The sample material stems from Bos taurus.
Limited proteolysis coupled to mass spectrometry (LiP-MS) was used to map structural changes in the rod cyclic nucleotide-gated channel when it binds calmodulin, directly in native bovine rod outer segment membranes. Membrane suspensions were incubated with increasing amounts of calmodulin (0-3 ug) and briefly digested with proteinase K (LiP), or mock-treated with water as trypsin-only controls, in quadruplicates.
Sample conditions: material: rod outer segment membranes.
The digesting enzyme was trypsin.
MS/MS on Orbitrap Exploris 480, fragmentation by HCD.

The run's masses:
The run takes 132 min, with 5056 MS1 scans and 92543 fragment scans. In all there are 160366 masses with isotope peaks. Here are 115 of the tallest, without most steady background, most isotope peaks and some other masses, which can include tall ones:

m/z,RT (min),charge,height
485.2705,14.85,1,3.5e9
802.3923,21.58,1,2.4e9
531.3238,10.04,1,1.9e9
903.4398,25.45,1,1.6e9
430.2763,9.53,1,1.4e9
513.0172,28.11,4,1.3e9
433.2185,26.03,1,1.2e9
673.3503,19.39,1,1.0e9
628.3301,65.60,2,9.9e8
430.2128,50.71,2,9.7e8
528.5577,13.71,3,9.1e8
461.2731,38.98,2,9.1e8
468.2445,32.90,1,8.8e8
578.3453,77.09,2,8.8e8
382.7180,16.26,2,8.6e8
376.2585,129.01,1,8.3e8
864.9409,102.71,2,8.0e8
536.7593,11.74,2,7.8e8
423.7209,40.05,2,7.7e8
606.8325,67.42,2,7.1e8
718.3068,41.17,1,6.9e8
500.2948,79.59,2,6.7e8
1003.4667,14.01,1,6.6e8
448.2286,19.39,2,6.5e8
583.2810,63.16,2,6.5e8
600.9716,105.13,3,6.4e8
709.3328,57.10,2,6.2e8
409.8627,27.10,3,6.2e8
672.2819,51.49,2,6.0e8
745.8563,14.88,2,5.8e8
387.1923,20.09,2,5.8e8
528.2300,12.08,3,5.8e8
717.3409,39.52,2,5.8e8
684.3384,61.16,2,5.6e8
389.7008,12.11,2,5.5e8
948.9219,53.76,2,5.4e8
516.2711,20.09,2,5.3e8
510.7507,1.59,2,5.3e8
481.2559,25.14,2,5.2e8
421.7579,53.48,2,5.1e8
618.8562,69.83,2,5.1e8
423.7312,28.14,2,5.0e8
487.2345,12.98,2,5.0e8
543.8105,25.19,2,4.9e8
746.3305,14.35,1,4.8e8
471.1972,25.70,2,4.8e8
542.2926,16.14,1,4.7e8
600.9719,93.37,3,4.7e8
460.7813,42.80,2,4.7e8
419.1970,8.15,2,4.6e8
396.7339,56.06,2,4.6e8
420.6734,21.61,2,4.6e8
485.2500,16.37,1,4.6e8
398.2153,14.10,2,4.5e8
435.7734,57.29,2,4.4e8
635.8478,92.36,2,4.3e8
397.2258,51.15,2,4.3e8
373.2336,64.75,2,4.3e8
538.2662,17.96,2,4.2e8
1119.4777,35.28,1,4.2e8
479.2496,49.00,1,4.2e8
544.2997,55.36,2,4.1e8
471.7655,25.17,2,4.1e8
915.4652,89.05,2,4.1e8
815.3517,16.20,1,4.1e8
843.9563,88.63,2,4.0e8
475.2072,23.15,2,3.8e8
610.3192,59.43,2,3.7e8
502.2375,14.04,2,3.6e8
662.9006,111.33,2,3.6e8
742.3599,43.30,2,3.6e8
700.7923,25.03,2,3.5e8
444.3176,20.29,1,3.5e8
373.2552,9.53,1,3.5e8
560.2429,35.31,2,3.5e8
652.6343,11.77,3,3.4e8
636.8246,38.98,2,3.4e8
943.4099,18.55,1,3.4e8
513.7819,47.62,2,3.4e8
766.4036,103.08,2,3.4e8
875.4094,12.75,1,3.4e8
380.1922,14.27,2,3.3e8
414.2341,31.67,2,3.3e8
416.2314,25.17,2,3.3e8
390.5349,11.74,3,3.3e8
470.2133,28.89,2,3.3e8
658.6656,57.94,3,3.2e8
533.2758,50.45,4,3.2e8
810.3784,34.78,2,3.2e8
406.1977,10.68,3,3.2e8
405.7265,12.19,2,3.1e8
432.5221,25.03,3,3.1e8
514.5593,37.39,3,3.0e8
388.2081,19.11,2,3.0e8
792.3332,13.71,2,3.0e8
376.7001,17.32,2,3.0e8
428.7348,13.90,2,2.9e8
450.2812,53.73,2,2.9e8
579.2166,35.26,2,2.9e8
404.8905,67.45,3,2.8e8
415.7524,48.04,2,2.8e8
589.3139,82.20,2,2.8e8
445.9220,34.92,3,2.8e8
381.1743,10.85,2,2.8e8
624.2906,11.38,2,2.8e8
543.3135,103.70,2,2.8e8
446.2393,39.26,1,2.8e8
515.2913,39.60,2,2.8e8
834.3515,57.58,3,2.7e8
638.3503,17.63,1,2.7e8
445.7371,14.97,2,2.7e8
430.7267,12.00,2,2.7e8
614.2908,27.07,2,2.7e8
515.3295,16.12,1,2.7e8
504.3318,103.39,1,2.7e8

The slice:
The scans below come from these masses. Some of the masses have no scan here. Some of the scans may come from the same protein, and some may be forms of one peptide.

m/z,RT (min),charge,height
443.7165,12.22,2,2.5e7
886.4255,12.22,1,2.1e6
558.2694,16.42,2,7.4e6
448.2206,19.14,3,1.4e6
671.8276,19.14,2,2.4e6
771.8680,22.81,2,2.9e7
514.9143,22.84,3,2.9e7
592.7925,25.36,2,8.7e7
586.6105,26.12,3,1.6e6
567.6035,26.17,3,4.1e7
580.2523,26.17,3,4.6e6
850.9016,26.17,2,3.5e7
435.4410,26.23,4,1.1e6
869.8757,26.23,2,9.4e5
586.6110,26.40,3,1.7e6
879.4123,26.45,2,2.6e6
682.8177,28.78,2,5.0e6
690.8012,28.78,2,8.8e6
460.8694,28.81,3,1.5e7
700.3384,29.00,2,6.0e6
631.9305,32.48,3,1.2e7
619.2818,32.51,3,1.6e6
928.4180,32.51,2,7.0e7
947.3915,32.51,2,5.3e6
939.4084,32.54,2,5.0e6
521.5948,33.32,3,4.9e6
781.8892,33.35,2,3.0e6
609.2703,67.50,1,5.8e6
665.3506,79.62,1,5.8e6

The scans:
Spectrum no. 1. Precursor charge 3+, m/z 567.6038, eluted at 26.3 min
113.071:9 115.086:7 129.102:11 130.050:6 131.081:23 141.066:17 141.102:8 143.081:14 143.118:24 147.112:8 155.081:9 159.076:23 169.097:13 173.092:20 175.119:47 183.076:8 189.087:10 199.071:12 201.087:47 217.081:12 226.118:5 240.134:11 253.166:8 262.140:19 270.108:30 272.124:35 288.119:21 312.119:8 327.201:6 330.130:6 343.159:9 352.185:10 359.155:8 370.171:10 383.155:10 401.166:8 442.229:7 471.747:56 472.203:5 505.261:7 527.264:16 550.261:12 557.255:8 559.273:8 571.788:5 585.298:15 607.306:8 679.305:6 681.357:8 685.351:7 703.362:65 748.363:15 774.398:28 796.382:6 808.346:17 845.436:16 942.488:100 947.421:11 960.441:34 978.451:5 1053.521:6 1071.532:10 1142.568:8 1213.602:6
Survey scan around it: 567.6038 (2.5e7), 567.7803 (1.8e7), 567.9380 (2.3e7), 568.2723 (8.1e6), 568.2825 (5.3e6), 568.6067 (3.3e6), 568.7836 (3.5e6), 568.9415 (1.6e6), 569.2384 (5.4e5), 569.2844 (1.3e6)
Candidate sequences:
* ASEAEAAEPAAPTKDDK	very strong
Annotation: 147.112 y1, 262.140 y2, 189.087 y3++, 505.261 y4, 703.362 y6, 352.185 y6++, 774.398 y7, 845.436 y8, 942.488 y9, 471.747 y9++, 1071.532 y10, 1142.568 y11, 571.788 y11++, 1213.602 y12, 607.306 y12++, 159.076 b2, 288.119 b3, 359.155 b4, 129.102 y1-H2O, 685.351 y6-H2O, 1053.521 y10-H2O, 527.264 y10-H2O++, 141.066 b2-H2O, 270.108 b3-H2O, 131.081 a2, 115.086 int AA-CO, 141.102 int PA-CO, 143.081 int AA, 169.097 int PA, 173.092 int EA-CO, 183.076 int EA-H2O, 199.071 int SE-H2O, 201.087 int EA, 217.081 int SE, 240.134 int PAA, 272.124 int AEA, 312.119 int EAE-H2O, 327.201 int PTK, 330.130 int EAE, 343.159 int AEAA, 401.166 int EAEA, 442.229 int PTKD, 557.255 int PTKDD

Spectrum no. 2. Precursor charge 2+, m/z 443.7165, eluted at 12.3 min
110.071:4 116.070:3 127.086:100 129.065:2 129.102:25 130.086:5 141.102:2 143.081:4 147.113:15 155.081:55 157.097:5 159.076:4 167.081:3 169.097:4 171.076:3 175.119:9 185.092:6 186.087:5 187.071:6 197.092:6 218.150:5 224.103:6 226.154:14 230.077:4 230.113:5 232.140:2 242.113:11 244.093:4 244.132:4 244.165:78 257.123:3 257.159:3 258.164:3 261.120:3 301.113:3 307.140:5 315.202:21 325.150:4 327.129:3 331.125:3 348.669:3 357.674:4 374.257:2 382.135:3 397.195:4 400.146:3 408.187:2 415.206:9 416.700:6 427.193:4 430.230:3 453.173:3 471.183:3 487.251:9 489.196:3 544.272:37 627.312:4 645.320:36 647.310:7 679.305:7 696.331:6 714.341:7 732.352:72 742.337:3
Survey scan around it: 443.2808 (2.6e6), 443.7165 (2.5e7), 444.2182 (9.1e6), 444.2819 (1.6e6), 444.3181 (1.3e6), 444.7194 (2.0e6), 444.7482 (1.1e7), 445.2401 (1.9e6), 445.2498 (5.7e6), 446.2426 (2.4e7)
Candidate sequences:
* GPSTGGDAPK	very strong
Annotation: 147.113 y1, 244.165 y2, 315.202 y3, 430.230 y4, 487.251 y5, 244.132 y5++, 544.272 y6, 645.320 y7, 732.352 y8, 415.206 y9++, 155.081 b2, 242.113 b3, 129.102 y1-H2O, 130.086 y1-NH3, 226.154 y2-H2O, 627.312 y7-H2O, 714.341 y8-H2O, 357.674 y8-H2O++, 224.103 b3-H2O, 325.150 b4-H2O, 127.086 a2, 141.102 int AP-CO, 157.097 int PS-CO, 159.076 int TG, 167.081 int PS-H2O, 169.097 int AP, 185.092 int PS, 187.071 int DA, 230.077 int GGD, 244.093 int GDA, 301.113 int GGDA, 331.125 int TGGD

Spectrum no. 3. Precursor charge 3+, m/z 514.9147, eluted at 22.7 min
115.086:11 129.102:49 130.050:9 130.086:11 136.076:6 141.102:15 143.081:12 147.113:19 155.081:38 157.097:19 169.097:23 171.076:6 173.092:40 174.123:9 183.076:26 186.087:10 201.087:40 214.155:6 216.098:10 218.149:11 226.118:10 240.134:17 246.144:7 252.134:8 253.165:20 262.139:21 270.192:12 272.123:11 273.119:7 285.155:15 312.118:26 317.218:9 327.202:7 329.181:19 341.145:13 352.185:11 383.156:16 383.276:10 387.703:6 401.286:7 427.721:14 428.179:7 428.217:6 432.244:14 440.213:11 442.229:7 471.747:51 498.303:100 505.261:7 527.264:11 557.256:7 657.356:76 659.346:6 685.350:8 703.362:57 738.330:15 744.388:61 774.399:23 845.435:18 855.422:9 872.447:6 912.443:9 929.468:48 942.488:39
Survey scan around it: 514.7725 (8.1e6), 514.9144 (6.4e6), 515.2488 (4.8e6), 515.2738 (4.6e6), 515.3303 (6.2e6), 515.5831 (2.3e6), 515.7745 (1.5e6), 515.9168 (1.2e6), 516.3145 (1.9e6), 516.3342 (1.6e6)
Against scan 1, the neutral mass is about 158.07 Da lighter. The peaks in common include that scan's y2, y4, y6, y6++, y7, y8, y9 and y9++. Moved by the same mass: that scan's b4 to 201.087 (b2 here).
Candidate sequences:
* EAEAAEPAAPTKDDK	very strong
Annotation: 147.113 y1, 262.139 y2, 505.261 y4, 703.362 y6, 352.185 y6++, 774.399 y7, 387.703 y7++, 845.435 y8, 942.488 y9, 471.747 y9++, 201.087 b2, 129.102 y1-H2O, 130.086 y1-NH3, 685.350 y6-H2O, 527.264 y10-H2O++, 183.076 b2-H2O, 312.118 b3-H2O, 383.156 b4-H2O, 173.092 a2, 240.134 int PAA, 272.123 int AEA, 327.202 int PTK, 442.229 int PTKD, 557.256 int PTKDD

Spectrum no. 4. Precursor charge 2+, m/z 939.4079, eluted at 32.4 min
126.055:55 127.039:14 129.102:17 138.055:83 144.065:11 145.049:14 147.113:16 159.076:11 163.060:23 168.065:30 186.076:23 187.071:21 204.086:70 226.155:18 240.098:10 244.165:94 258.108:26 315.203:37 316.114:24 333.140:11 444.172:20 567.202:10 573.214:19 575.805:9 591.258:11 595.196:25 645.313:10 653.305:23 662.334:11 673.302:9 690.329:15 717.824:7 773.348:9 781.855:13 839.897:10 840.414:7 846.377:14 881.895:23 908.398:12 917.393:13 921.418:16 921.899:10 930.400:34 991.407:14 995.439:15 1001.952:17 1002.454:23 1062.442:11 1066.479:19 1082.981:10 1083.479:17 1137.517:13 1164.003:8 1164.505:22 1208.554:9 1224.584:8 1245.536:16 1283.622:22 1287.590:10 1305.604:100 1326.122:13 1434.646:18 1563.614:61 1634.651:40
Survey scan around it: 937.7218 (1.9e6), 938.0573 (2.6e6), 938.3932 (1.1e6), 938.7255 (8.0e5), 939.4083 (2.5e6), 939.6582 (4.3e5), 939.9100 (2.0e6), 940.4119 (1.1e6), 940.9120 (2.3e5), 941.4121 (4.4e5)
Candidate sequences: unknown

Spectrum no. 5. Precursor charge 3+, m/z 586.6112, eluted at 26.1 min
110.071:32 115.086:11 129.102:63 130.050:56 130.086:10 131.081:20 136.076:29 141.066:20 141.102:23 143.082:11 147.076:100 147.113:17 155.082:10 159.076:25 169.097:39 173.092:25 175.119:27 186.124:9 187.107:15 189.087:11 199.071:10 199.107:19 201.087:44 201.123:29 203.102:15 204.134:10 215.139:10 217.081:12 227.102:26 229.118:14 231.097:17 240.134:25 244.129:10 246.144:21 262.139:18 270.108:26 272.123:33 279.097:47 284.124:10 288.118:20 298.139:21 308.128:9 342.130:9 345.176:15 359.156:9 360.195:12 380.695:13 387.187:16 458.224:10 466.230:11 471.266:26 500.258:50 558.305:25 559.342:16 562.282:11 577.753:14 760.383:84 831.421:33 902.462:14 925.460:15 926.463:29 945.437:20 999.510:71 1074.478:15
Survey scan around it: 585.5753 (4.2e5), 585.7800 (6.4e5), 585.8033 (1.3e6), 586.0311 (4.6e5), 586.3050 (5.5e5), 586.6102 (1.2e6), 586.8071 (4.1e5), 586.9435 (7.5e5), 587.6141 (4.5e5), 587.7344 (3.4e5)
Compared with scan 1, this peptide measures about 57.02 Da heavier. Recurring here: that scan's b2, b3, b4, y1, y2 and y3++. Shifted by that mass, divided by the ion's charge: that scan's y4 to 562.282, y6 to 760.383, y6++ to 380.695, y7 to 831.421, y8 to 902.462.
Candidate sequences:
* ASEAEAAEPAAPTK[Carbamidomethyl]DDK	weak
* ASEAEAAEPAAPTKD[Carbamidomethyl]DK	very weak
These differ only in where the modification sits.
Annotation for the leading candidate: 147.113 y1, 262.139 y2, 189.087 y3++, 562.282 y4, 760.383 y6, 380.695 y6++, 831.421 y7, 902.462 y8, 999.510 y9, 500.258 y9++, 159.076 b2, 288.118 b3, 359.156 b4, 129.102 y1-H2O, 130.086 y1-NH3, 244.129 y2-H2O, 141.066 b2-H2O, 270.108 b3-H2O, 131.081 a2, 240.134 int PAA, 272.123 int AEA, 298.139 int AEP

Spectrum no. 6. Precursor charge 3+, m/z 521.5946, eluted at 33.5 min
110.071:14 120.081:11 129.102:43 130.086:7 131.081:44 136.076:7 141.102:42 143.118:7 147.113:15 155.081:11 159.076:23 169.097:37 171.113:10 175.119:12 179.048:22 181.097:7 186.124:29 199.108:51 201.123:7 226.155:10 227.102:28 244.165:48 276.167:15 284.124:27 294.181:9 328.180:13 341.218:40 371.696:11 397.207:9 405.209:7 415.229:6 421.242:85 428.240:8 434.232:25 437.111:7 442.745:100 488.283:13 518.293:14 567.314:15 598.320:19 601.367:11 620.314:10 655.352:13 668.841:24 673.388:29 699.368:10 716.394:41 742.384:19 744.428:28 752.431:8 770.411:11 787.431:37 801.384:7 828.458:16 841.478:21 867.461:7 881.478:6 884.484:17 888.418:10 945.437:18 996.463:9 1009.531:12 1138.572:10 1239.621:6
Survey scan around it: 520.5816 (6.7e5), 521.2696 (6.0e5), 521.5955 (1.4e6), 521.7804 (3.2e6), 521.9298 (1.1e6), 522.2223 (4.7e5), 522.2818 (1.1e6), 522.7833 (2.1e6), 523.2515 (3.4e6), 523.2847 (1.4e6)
Candidate sequences:
* PEPTEGAEGKPEPPK	very strong
Annotation: 147.113 y1, 244.165 y2, 341.218 y3, 171.113 y3++, 567.314 y5, 752.431 y7, 881.478 y8, 1009.531 y10, 1138.572 y11, 1239.621 y12, 620.314 y12++, 668.841 y13++, 227.102 b2, 996.463 b10, 129.102 y1-H2O, 130.086 y1-NH3, 226.155 y2-H2O, 199.108 a2

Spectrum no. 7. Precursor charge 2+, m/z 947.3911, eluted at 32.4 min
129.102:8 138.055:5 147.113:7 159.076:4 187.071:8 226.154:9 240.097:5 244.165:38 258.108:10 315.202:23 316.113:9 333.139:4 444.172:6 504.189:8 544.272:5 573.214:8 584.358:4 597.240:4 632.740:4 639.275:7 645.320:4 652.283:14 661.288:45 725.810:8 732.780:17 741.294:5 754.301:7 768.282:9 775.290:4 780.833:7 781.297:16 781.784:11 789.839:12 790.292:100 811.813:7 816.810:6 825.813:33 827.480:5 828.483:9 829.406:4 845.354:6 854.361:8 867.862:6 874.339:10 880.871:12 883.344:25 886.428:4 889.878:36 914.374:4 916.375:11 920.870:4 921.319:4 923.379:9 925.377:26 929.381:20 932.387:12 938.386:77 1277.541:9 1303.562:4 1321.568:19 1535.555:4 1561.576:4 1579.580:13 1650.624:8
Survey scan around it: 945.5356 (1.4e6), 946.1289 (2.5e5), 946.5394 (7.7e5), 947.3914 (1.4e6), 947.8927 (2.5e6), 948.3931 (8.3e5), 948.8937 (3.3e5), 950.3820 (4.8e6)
Candidate sequences: unknown

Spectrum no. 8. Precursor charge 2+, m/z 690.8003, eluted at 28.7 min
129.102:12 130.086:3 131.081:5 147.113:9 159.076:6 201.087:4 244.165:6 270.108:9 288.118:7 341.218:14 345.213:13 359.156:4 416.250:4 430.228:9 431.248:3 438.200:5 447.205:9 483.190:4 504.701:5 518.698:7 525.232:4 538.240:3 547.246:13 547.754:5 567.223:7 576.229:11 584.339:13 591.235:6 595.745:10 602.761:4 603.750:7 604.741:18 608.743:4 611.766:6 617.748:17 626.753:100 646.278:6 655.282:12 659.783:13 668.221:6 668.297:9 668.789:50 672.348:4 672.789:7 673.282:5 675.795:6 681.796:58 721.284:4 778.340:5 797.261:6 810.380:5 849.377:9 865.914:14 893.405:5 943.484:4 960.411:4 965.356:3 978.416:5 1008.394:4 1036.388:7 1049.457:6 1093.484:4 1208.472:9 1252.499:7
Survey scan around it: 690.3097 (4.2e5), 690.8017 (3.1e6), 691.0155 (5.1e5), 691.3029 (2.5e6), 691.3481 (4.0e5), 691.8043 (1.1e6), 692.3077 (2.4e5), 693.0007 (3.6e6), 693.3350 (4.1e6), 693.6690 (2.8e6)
Compared with scan 1, this peptide measures about 320.20 Da lighter. The peaks in common include that scan's b2, b3, b4 and y1. Shifted by that mass, divided by the ion's charge: scan 1's y12 to 893.405 (y9 here), y12++ to 447.205 (y9++ here).
Candidate sequences:
* ASEAEAAEPAAPTK + a calcium ion in place of two protons (+37.947 Da) (site open)	strong
Annotation: 147.113 y1, 345.213 y3, 416.250 y4, 584.339 y6, 893.405 y9, 447.205 y9++, 1093.484 y11, 547.246 y11++, 611.766 y12++, 655.282 y13++, 159.076 b2, 288.118 b3, 359.156 b4, 797.261 b8, 965.356 b10, 1036.388 b11, 129.102 y1-H2O, 130.086 y1-NH3, 438.200 y9-H2O++, 538.240 y11-H2O++, 602.761 y12-H2O++, 646.278 y13-H2O++, 270.108 b3-H2O, 131.081 a2, 1008.394 a11, 681.796 p-H2O++

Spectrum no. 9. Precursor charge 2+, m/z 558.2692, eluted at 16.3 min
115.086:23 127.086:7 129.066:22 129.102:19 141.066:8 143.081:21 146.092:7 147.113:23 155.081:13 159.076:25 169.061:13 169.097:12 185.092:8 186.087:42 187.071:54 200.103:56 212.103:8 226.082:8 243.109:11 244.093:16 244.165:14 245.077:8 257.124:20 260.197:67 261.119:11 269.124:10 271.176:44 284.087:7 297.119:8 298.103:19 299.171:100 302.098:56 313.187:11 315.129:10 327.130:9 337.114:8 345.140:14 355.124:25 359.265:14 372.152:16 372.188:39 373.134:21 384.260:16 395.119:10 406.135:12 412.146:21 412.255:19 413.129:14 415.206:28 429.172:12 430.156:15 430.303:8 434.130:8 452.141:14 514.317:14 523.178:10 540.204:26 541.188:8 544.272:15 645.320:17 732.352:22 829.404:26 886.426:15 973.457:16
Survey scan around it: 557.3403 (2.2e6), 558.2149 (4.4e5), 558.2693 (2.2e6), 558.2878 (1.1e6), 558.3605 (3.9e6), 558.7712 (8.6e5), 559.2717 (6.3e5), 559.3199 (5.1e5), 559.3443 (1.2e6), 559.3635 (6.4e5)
Compared with scan 2, this peptide measures about 229.11 Da heavier. Recurring here: scan 2's y1, y2, y6, y7, y8 and y9++.
Candidate sequences:
* AASGPSTGGDAPK	very strong
Annotation: 147.113 y1, 244.165 y2, 544.272 y6, 645.320 y7, 732.352 y8, 829.404 y9, 415.206 y9++, 886.426 y10, 973.457 y11, 143.081 b2, 129.102 y1-H2O, 212.103 b3-H2O, 269.124 b4-H2O, 115.086 a2

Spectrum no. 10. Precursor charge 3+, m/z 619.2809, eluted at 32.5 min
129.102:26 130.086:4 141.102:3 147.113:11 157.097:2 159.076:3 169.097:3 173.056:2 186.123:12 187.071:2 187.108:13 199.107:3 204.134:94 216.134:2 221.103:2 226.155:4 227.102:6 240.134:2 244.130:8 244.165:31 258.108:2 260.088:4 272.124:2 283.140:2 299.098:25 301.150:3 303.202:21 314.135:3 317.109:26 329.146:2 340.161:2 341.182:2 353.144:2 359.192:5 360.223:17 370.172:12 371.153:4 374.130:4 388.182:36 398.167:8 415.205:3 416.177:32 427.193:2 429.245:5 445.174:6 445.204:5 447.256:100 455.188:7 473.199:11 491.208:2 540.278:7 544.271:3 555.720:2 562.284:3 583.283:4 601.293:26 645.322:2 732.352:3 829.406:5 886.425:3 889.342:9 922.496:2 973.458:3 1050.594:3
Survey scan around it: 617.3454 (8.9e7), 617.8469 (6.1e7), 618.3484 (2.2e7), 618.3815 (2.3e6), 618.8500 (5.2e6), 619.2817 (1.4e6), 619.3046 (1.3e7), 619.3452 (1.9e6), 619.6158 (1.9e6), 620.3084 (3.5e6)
Compared with scan 9, the neutral mass is about 740.30 Da heavier. The peaks in common include that scan's y2, y6, y7, y8, y9, y9++, y10 and y11.
Candidate sequences:
* DAEQEPAAASGPSTGGDAPK	strong
Annotation: 147.113 y1, 244.165 y2, 244.130 y5++, 544.271 y6, 645.322 y7, 732.352 y8, 829.406 y9, 415.205 y9++, 886.425 y10, 973.458 y11, 187.071 b2, 129.102 y1-H2O, 130.086 y1-NH3, 226.155 y2-H2O, 159.076 a2

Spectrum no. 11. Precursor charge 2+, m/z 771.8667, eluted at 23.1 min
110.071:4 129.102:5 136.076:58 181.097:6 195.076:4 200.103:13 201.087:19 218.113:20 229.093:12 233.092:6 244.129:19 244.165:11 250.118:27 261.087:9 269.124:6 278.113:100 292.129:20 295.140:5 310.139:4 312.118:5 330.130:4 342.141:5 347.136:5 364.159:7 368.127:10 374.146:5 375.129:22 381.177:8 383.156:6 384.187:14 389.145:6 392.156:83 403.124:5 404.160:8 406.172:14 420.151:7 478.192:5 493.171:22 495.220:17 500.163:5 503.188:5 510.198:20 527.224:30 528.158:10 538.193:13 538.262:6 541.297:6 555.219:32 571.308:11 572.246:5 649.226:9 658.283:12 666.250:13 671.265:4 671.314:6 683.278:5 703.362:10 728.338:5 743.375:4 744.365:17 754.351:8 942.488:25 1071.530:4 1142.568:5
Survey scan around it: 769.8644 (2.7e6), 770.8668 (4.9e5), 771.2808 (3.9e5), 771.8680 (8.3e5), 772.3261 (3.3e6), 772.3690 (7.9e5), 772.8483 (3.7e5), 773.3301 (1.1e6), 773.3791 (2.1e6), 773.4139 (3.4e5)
The same neutral mass as scan 3, in a different charge state and at about the same time. The peaks in common include that scan's b2, y6 and y9.
Candidate sequences:
* EAEAAEPAAPTKDDK	strong
Annotation: 703.362 y6, 942.488 y9, 1071.530 y10, 1142.568 y11, 201.087 b2, 330.130 b3, 129.102 y1-H2O, 244.129 y2-H2O, 312.118 b3-H2O, 383.156 b4-H2O

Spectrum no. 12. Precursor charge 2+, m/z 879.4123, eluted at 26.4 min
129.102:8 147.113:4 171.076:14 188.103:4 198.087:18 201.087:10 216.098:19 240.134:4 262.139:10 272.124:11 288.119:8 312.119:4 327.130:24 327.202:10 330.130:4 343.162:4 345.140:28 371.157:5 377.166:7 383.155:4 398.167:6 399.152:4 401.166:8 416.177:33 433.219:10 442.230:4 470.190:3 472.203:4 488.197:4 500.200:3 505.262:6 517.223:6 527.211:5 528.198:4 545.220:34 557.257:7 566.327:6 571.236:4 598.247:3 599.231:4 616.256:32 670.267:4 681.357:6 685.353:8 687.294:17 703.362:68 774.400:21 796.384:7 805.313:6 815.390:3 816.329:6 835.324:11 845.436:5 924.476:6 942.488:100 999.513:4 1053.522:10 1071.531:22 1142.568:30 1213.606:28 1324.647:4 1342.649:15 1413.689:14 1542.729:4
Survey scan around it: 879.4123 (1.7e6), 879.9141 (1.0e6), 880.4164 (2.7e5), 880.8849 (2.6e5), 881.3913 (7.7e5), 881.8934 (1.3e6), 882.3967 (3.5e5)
Compared with scan 1, this peptide measures about 57.02 Da heavier. The peaks in common include scan 1's y4, y6, y7, y8, y9, y10, y11 and y12. Moved by the same mass: scan 1's b2 to 216.098, b3 to 345.140, b4 to 416.177.
Candidate sequences:
* [Carbamidomethyl]-ASEAEAAEPAAPTKDDK	weak
Annotation: 147.113 y1, 262.139 y2, 377.166 y3, 505.262 y4, 703.362 y6, 774.400 y7, 845.436 y8, 942.488 y9, 1071.531 y10, 1142.568 y11, 1213.606 y12, 1342.649 y13, 1413.689 y14, 1542.729 y15, 815.390 y16++, 216.098 b2, 345.140 b3, 416.177 b4, 545.220 b5, 616.256 b6, 687.294 b7, 816.329 b8, 129.102 y1-H2O, 685.353 y6-H2O, 924.476 y9-H2O, 1053.522 y10-H2O, 1324.647 y13-H2O, 198.087 b2-H2O, 327.130 b3-H2O, 398.167 b4-H2O, 527.211 b5-H2O, 598.247 b6-H2O, 188.103 a2, 517.223 a5, 201.087 int EA, 240.134 int PAA, 272.124 int AEA, 288.119 int SEA, 312.119 int EAE-H2O, 327.202 int PTK, 330.130 int EAE, 343.162 int AEAA, 401.166 int EAEA, 442.230 int PTKD, 557.257 int PTKDD, 566.327 int PAAPTK

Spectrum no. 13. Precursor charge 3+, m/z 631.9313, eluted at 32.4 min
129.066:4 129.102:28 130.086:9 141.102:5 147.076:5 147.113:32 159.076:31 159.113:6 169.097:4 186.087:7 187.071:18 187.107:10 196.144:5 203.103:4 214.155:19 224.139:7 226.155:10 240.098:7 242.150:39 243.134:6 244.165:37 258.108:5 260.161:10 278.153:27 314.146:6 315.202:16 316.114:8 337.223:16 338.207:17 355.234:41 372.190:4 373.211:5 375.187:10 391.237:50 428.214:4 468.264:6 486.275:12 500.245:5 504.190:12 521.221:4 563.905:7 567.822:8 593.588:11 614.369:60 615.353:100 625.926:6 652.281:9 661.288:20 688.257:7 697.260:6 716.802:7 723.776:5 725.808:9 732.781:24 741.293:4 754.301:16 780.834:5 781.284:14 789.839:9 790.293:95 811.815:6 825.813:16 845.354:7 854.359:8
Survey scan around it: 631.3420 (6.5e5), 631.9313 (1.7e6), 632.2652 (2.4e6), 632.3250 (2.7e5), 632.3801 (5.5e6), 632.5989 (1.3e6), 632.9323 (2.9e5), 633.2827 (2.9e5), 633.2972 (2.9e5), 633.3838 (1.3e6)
Candidate sequences: no confident match

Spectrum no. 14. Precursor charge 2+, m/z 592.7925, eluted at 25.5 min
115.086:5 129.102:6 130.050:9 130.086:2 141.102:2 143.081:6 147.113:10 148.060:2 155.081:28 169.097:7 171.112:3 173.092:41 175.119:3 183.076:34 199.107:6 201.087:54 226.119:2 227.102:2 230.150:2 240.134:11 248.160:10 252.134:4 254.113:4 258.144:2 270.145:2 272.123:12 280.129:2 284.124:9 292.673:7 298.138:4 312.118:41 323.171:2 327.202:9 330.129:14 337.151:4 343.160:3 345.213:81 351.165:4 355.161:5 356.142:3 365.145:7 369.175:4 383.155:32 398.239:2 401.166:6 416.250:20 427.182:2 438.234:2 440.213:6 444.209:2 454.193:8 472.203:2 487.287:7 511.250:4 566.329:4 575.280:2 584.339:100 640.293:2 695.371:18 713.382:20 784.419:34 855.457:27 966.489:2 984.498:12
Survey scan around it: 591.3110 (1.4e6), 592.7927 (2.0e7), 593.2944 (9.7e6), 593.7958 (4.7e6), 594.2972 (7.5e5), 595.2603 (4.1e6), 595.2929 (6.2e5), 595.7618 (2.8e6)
Relative to scan 11, this peptide measures about 358.15 Da lighter. Shared peaks include scan 11's b2 and b3. Moved by the same mass: that scan's y6 to 345.213 (y3 here), y9 to 584.339 (y6 here), y10 to 713.382 (y7 here), y11 to 784.419 (y8 here).
Candidate sequences:
* EAEAAEPAAPTK	very strong
Annotation: 147.113 y1, 248.160 y2, 345.213 y3, 416.250 y4, 487.287 y5, 584.339 y6, 292.673 y6++, 713.382 y7, 784.419 y8, 855.457 y9, 984.498 y10, 201.087 b2, 330.129 b3, 401.166 b4, 472.203 b5, 129.102 y1-H2O, 130.086 y1-NH3, 230.150 y2-H2O, 327.202 y3-H2O, 398.239 y4-H2O, 566.329 y6-H2O, 695.371 y7-H2O, 966.489 y10-H2O, 183.076 b2-H2O, 312.118 b3-H2O, 383.155 b4-H2O, 454.193 b5-H2O, 173.092 a2, 444.209 a5, 115.086 int AA-CO, 141.102 int PA-CO, 143.081 int AA, 169.097 int PA, 171.112 int PT-CO, 199.107 int PT, 227.102 int EP, 240.134 int PAA, 252.134 int APT-H2O, 254.113 int AEA-H2O, 270.145 int APT, 272.123 int AEA, 280.129 int AEP-H2O, 298.138 int AEP, 343.160 int AEAA, 369.175 int AAEP, 438.234 int PAAPT

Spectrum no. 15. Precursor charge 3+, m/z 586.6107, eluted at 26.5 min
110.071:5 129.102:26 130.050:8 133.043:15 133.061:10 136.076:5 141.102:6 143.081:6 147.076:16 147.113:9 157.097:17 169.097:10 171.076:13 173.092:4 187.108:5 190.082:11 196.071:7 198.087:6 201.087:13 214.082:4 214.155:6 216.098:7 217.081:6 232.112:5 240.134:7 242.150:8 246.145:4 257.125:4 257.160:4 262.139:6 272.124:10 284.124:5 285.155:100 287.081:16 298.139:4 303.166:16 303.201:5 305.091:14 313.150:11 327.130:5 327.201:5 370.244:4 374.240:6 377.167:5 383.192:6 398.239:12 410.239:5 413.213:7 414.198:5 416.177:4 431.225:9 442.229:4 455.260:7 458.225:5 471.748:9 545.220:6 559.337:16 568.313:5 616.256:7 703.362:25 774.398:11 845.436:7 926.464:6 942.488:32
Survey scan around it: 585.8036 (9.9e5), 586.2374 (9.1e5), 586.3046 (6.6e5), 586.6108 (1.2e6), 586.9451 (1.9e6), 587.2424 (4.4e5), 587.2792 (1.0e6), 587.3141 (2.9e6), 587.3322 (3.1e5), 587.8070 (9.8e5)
Relative to scan 1, this peptide measures about 57.02 Da heavier. The peaks in common include scan 1's y1, y2, y6, y7, y8, y9 and y9++. Shifted by that mass: that scan's b2 to 216.098, b4 to 416.177.
Candidate sequences:
* [Carbamidomethyl]-ASEAEAAEPAAPTKDDK	moderate
Annotation: 147.113 y1, 262.139 y2, 377.167 y3, 703.362 y6, 774.398 y7, 845.436 y8, 942.488 y9, 471.748 y9++, 216.098 b2, 416.177 b4, 545.220 b5, 616.256 b6, 129.102 y1-H2O, 198.087 b2-H2O, 327.130 b3-H2O, 240.134 int PAA, 272.124 int AEA, 298.139 int AEP, 327.201 int PTK, 398.239 int APTK, 442.229 int PTKD

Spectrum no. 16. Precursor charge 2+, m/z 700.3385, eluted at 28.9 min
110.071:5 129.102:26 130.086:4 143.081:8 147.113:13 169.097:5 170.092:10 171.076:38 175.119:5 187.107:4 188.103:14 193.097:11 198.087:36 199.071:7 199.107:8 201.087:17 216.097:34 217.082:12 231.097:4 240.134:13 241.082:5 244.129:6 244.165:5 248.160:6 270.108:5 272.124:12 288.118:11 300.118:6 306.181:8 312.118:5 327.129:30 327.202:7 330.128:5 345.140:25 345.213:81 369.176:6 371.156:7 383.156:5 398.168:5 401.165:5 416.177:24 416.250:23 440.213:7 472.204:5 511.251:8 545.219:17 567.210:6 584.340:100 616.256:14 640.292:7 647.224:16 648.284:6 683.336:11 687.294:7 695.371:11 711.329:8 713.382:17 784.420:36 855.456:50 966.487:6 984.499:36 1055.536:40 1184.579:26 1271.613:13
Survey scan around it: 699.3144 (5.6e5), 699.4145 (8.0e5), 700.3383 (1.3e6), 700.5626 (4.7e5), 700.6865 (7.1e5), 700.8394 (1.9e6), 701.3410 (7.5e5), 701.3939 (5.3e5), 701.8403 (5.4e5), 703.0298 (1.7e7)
Against scan 8, this peptide measures about 19.08 Da heavier. Recurring here: scan 8's y1, y3, y4 and y6.
Candidate sequences:
* [Carbamidomethyl]-ASEAEAAEPAAPTK	strong
Annotation: 147.113 y1, 248.160 y2, 345.213 y3, 416.250 y4, 584.340 y6, 713.382 y7, 784.420 y8, 855.456 y9, 984.499 y10, 1055.536 y11, 1184.579 y12, 1271.613 y13, 216.097 b2, 345.140 b3, 416.177 b4, 545.219 b5, 616.256 b6, 687.294 b7, 129.102 y1-H2O, 130.086 y1-NH3, 327.202 y3-H2O, 695.371 y7-H2O, 966.487 y10-H2O, 198.087 b2-H2O, 327.129 b3-H2O, 398.168 b4-H2O, 188.103 a2, 143.081 int AA, 169.097 int PA, 199.071 int SE-H2O, 199.107 int PT, 201.087 int EA, 217.082 int SE, 240.134 int PAA, 270.108 int SEA-H2O, 272.124 int AEA, 288.118 int SEA, 312.118 int EAE-H2O, 330.128 int EAE, 369.176 int AAEP, 401.165 int EAEA

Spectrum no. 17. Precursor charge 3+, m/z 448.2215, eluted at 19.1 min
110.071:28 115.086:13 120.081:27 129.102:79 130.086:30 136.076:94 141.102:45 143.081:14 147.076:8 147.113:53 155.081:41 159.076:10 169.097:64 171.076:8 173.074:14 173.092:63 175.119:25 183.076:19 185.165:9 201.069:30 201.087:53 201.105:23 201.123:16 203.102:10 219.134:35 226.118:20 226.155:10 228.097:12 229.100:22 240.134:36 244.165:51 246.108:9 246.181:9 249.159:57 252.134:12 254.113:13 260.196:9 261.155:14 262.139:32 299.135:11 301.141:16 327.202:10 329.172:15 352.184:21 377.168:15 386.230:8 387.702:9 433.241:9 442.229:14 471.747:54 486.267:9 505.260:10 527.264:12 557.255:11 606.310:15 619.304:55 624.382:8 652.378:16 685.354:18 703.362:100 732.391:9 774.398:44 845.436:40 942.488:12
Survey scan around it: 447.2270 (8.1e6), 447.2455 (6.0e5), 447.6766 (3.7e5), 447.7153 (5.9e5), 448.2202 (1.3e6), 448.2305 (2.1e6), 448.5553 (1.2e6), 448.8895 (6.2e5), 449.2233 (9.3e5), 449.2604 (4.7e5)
Relative to scan 11, the neutral mass is about 200.08 Da lighter. The peaks in common include that scan's b2, y6 and y9.
Candidate sequences:
* EAAEPAAPTKDDK	very strong
Annotation: 147.113 y1, 262.139 y2, 377.168 y3, 505.260 y4, 606.310 y5, 703.362 y6, 352.184 y6++, 774.398 y7, 387.702 y7++, 845.436 y8, 942.488 y9, 471.747 y9++, 201.087 b2, 129.102 y1-H2O, 130.086 y1-NH3, 685.354 y6-H2O, 527.264 y10-H2O++, 183.076 b2-H2O, 254.113 b3-H2O, 173.092 a2, 240.134 int PAA, 327.202 int PTK, 442.229 int PTKD, 557.255 int PTKDD

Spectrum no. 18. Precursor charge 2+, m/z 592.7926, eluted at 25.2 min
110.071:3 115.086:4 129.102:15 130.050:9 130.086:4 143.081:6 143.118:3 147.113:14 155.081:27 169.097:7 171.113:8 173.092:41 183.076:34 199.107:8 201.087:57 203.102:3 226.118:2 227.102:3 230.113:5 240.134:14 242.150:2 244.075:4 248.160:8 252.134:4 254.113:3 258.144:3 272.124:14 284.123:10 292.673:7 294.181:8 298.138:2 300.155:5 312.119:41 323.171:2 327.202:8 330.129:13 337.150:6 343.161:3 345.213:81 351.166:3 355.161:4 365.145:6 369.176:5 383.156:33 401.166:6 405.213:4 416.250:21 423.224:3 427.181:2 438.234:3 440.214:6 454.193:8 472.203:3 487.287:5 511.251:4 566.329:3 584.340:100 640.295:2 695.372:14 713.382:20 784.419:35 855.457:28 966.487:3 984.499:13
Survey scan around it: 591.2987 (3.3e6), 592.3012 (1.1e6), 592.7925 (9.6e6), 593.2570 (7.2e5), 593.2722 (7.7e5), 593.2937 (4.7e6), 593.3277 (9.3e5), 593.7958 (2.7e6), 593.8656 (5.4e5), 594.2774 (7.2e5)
Same precursor as scan 14 and at about the same time. The peaks in common include that scan's y4, y5, y6, y6++, y7, y8, y9 and y10.
Candidate sequences:
* EAEAAEPAAPTK	very strong
Annotation: 147.113 y1, 248.160 y2, 345.213 y3, 416.250 y4, 487.287 y5, 584.340 y6, 292.673 y6++, 713.382 y7, 784.419 y8, 855.457 y9, 984.499 y10, 201.087 b2, 330.129 b3, 401.166 b4, 472.203 b5, 129.102 y1-H2O, 130.086 y1-NH3, 327.202 y3-H2O, 566.329 y6-H2O, 695.372 y7-H2O, 966.487 y10-H2O, 183.076 b2-H2O, 312.119 b3-H2O, 383.156 b4-H2O, 454.193 b5-H2O, 173.092 a2, 115.086 int AA-CO, 143.081 int AA, 169.097 int PA, 171.113 int PT-CO, 199.107 int PT, 227.102 int EP, 240.134 int PAA, 254.113 int AEA-H2O, 272.124 int AEA, 298.138 int AEP, 343.161 int AEAA, 369.176 int AAEP, 438.234 int PAAPT

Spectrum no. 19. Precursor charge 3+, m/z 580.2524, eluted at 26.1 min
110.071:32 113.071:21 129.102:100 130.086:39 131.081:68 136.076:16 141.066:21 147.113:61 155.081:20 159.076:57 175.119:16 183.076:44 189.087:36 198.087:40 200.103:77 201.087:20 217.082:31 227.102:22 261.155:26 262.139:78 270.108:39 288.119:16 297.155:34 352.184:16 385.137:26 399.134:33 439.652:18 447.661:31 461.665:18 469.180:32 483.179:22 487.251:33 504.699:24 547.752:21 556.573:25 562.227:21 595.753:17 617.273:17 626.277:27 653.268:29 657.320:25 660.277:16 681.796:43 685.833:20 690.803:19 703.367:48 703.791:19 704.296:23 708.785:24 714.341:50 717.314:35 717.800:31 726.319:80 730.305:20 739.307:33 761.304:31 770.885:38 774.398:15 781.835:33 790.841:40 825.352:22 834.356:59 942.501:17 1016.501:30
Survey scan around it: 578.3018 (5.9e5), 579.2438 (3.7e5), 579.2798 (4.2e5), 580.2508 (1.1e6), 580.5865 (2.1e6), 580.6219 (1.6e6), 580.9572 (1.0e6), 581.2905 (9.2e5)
Against scan 1, the neutral mass is about 37.95 Da heavier. Shared peaks include scan 1's b2, b3, y1, y2, y3++, y6, y6++ and y7. Shifted by that mass, divided by the ion's charge: that scan's y12++ to 626.277.
Candidate sequences:
* ASEAEAAEPAAPTKDDK with a calcium ion in place of two protons (+37.947 Da); the site is not settled	strong
Annotation: 147.113 y1, 262.139 y2, 189.087 y3++, 703.367 y6, 352.184 y6++, 774.398 y7, 626.277 y12++, 690.803 y13++, 726.319 y14++, 790.841 y15++, 834.356 y16++, 556.573 y16+++, 159.076 b2, 288.119 b3, 681.796 b14++, 739.307 b15++, 129.102 y1-H2O, 130.086 y1-NH3, 487.251 y4-H2O, 617.273 y12-H2O++, 717.314 y14-H2O++, 717.800 y14-NH3++, 781.835 y15-H2O++, 825.352 y16-H2O++, 141.066 b2-H2O, 270.108 b3-H2O, 730.305 b15-H2O++, 131.081 a2, 183.076 int EA-H2O, 201.087 int EA, 217.082 int SE

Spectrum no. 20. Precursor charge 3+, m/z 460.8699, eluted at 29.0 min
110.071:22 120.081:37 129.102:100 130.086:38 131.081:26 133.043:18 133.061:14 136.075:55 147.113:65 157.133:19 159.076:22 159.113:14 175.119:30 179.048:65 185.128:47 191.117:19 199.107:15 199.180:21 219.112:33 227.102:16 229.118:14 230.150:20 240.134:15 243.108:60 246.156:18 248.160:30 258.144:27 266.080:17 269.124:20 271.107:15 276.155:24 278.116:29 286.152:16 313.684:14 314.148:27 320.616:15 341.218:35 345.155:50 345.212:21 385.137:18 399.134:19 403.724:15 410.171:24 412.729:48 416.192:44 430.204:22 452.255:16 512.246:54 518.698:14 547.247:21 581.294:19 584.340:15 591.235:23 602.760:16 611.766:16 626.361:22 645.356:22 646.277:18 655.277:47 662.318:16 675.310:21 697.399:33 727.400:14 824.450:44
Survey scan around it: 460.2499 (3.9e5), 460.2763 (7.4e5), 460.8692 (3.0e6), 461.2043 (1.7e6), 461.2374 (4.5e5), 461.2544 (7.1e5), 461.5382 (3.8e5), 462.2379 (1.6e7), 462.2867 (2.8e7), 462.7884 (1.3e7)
Same neutral mass as scan 8, in a different charge state and at about the same time. The peaks in common include scan 8's b2, y1, y3, y6, y11++, y12++ and y13++.
Candidate sequences:
* ASEAEAAEPAAPTK plus a calcium ion in place of two protons (+37.947 Da), site not determined	strong
Annotation: 147.113 y1, 248.160 y2, 345.212 y3, 584.340 y6, 547.247 y11++, 611.766 y12++, 655.277 y13++, 159.076 b2, 129.102 y1-H2O, 130.086 y1-NH3, 230.150 y2-H2O, 602.760 y12-H2O++, 646.277 y13-H2O++, 131.081 a2, 240.134 int PAA

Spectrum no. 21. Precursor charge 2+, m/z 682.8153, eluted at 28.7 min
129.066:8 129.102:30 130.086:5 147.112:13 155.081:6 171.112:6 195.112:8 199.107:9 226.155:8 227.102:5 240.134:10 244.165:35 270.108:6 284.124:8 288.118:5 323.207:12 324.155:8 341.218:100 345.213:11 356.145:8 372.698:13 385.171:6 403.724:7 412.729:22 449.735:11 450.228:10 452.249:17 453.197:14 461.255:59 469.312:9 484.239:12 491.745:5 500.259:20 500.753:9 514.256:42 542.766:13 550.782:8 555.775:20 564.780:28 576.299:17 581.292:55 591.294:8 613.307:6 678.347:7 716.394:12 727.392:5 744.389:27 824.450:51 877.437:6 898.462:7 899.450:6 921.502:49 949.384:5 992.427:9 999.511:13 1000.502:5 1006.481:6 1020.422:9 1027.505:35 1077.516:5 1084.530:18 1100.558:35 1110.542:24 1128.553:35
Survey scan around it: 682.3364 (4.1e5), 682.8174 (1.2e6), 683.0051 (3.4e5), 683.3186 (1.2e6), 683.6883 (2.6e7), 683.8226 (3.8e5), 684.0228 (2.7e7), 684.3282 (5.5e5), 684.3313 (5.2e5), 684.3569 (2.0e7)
Candidate sequences:
* ASEAEAAEPAAPTK, carrying a sodium ion in place of a proton (+21.982 Da) at an undetermined site	weak
Annotation: 147.112 y1, 345.213 y3, 877.437 y9, 1006.481 y10, 1077.516 y11, 288.118 b3, 949.384 b10, 1020.422 b11, 129.102 y1-H2O, 130.086 y1-NH3, 270.108 b3-H2O, 992.427 a11

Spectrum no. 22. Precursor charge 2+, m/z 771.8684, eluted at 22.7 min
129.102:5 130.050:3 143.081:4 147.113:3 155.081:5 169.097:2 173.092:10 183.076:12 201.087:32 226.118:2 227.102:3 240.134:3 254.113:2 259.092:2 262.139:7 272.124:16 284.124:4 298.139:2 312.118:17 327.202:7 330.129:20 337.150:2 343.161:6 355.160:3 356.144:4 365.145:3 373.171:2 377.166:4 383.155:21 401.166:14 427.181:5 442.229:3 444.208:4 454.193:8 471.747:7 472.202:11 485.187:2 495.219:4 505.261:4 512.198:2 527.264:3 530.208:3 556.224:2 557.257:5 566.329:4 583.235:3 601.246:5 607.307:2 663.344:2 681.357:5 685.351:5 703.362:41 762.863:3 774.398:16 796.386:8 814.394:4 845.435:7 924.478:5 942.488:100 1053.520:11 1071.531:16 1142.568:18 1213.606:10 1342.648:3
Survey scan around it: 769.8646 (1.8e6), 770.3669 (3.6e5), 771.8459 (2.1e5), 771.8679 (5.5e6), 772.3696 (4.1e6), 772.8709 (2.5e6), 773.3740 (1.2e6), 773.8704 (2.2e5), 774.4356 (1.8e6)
The same neutral mass as scan 3, at another charge and at about the same time. Recurring here: scan 3's y1, y2, y4, y6, y7, y8, y9 and y9++.
Candidate sequences:
* EAEAAEPAAPTKDDK	very strong
Annotation: 147.113 y1, 262.139 y2, 377.166 y3, 505.261 y4, 703.362 y6, 774.398 y7, 845.435 y8, 942.488 y9, 471.747 y9++, 1071.531 y10, 1142.568 y11, 1213.606 y12, 607.307 y12++, 1342.648 y13, 201.087 b2, 330.129 b3, 401.166 b4, 472.202 b5, 601.246 b6, 129.102 y1-H2O, 685.351 y6-H2O, 924.478 y9-H2O, 1053.520 y10-H2O, 527.264 y10-H2O++, 183.076 b2-H2O, 312.118 b3-H2O, 383.155 b4-H2O, 454.193 b5-H2O, 583.235 b6-H2O, 173.092 a2, 373.171 a4, 444.208 a5, 762.863 p-H2O++, 143.081 int AA, 169.097 int PA, 227.102 int EP, 240.134 int PAA, 254.113 int AEA-H2O, 272.124 int AEA, 298.139 int AEP, 327.202 int PTK, 343.161 int AEAA, 442.229 int PTKD, 557.257 int PTKDD, 566.329 int PAAPTK

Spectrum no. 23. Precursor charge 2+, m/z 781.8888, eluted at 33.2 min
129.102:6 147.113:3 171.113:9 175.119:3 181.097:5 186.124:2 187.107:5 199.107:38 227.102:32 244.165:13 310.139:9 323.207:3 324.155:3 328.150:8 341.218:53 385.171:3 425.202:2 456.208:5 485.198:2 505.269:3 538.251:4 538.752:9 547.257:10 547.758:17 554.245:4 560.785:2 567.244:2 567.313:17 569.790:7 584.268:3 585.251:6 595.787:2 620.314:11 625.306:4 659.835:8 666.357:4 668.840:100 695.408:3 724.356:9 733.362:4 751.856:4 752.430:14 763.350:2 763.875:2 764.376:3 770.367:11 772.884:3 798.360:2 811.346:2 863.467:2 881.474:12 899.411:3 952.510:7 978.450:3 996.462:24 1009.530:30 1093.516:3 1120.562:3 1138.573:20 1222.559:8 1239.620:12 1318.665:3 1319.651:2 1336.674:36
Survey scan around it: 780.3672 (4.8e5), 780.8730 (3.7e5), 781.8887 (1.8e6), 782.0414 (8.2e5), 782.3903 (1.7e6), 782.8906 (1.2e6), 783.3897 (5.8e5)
Same neutral mass as scan 6, in a different charge state and at about the same time. The peaks in common include scan 6's y5, y7, y8, y10, y11, y12, y12++ and y13++.
Candidate sequences:
* PEPTEGAEGKPEPPK	very strong
Annotation: 147.113 y1, 244.165 y2, 341.218 y3, 567.313 y5, 695.408 y6, 752.430 y7, 881.474 y8, 952.510 y9, 1009.530 y10, 505.269 y10++, 1138.573 y11, 569.790 y11++, 1239.620 y12, 620.314 y12++, 1336.674 y13, 668.840 y13++, 733.362 y14++, 227.102 b2, 324.155 b3, 425.202 b4, 554.245 b5, 811.346 b8, 996.462 b10, 1093.516 b11, 547.257 b11++, 1222.559 b12, 129.102 y1-H2O, 323.207 y3-H2O, 863.467 y8-H2O, 1120.562 y11-H2O, 560.785 y11-H2O++, 1318.665 y13-H2O, 1319.651 y13-NH3, 659.835 y13-H2O++, 724.356 y14-H2O++, 978.450 b10-H2O, 538.251 b11-H2O++, 538.752 b11-NH3++, 199.107 a2, 772.884 p-H2O++, 186.124 int GK, 310.139 int EPT-H2O, 328.150 int EPT, 385.171 int PTEG, 456.208 int PTEGA, 585.251 int PTEGAE

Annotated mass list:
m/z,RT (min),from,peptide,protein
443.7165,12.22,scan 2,GPSTGGDAPK,BASP1
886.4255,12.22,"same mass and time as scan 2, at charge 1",GPSTGGDAPK,BASP1
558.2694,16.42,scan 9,AASGPSTGGDAPK,BASP1
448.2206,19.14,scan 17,EAAEPAAPTKDDK,BASP1
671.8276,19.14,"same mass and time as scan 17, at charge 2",EAAEPAAPTKDDK,BASP1
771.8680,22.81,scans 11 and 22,EAEAAEPAAPTKDDK,BASP1
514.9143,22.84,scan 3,EAEAAEPAAPTKDDK,BASP1
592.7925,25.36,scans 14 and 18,EAEAAEPAAPTK,BASP1
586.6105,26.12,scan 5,ASEAEAAEPAAPTK[Carbamidomethyl]DDK (site uncertain),BASP1
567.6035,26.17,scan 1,ASEAEAAEPAAPTKDDK,BASP1
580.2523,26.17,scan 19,"ASEAEAAEPAAPTKDDK plus a calcium ion in place of two protons (+37.947 Da), site not determined",BASP1
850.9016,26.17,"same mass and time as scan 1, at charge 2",ASEAEAAEPAAPTKDDK,BASP1
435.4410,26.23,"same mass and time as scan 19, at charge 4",ASEAEAAEPAAPTKDDK with a calcium ion in place of two protons (+37.947 Da) (unlocalised),BASP1
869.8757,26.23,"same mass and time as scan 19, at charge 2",ASEAEAAEPAAPTKDDK + a calcium ion in place of two protons (+37.947 Da) (site open),BASP1
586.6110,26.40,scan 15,[Carbamidomethyl]-ASEAEAAEPAAPTKDDK (uncertain),"BASP1, if the peptide is right"
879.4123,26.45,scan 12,[Carbamidomethyl]-ASEAEAAEPAAPTKDDK (uncertain),"BASP1, if the peptide is right"
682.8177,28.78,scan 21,ASEAEAAEPAAPTK with a sodium ion in place of a proton (+21.982 Da) (unlocalised) (only a guess),"BASP1, if the peptide is right"
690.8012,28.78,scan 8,ASEAEAAEPAAPTK + a calcium ion in place of two protons (+37.947 Da) (site open),BASP1
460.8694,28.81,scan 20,"ASEAEAAEPAAPTK, carrying a calcium ion in place of two protons (+37.947 Da) at an undetermined site",BASP1
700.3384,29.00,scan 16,[Carbamidomethyl]-ASEAEAAEPAAPTK,BASP1
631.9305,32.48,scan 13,unknown,-
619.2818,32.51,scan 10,DAEQEPAAASGPSTGGDAPK,BASP1
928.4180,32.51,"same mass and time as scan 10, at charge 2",DAEQEPAAASGPSTGGDAPK,BASP1
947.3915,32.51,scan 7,unknown,-
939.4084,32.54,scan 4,unknown,-
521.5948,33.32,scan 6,PEPTEGAEGKPEPPK,BASP1
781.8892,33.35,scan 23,PEPTEGAEGKPEPPK,BASP1
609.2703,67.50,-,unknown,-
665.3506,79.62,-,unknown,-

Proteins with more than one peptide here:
- Scans 1, 2, 3, 5, 6, 8, 9, 10, 11, 14, 16, 17, 18, 19, 20, 22 and 23: 9 peptides of Brain acid soluble protein 1 (BASP1, P80724). These scans cover residues 90-141 of its 227 residues. Scans 12, 15 and 21 may belong here too.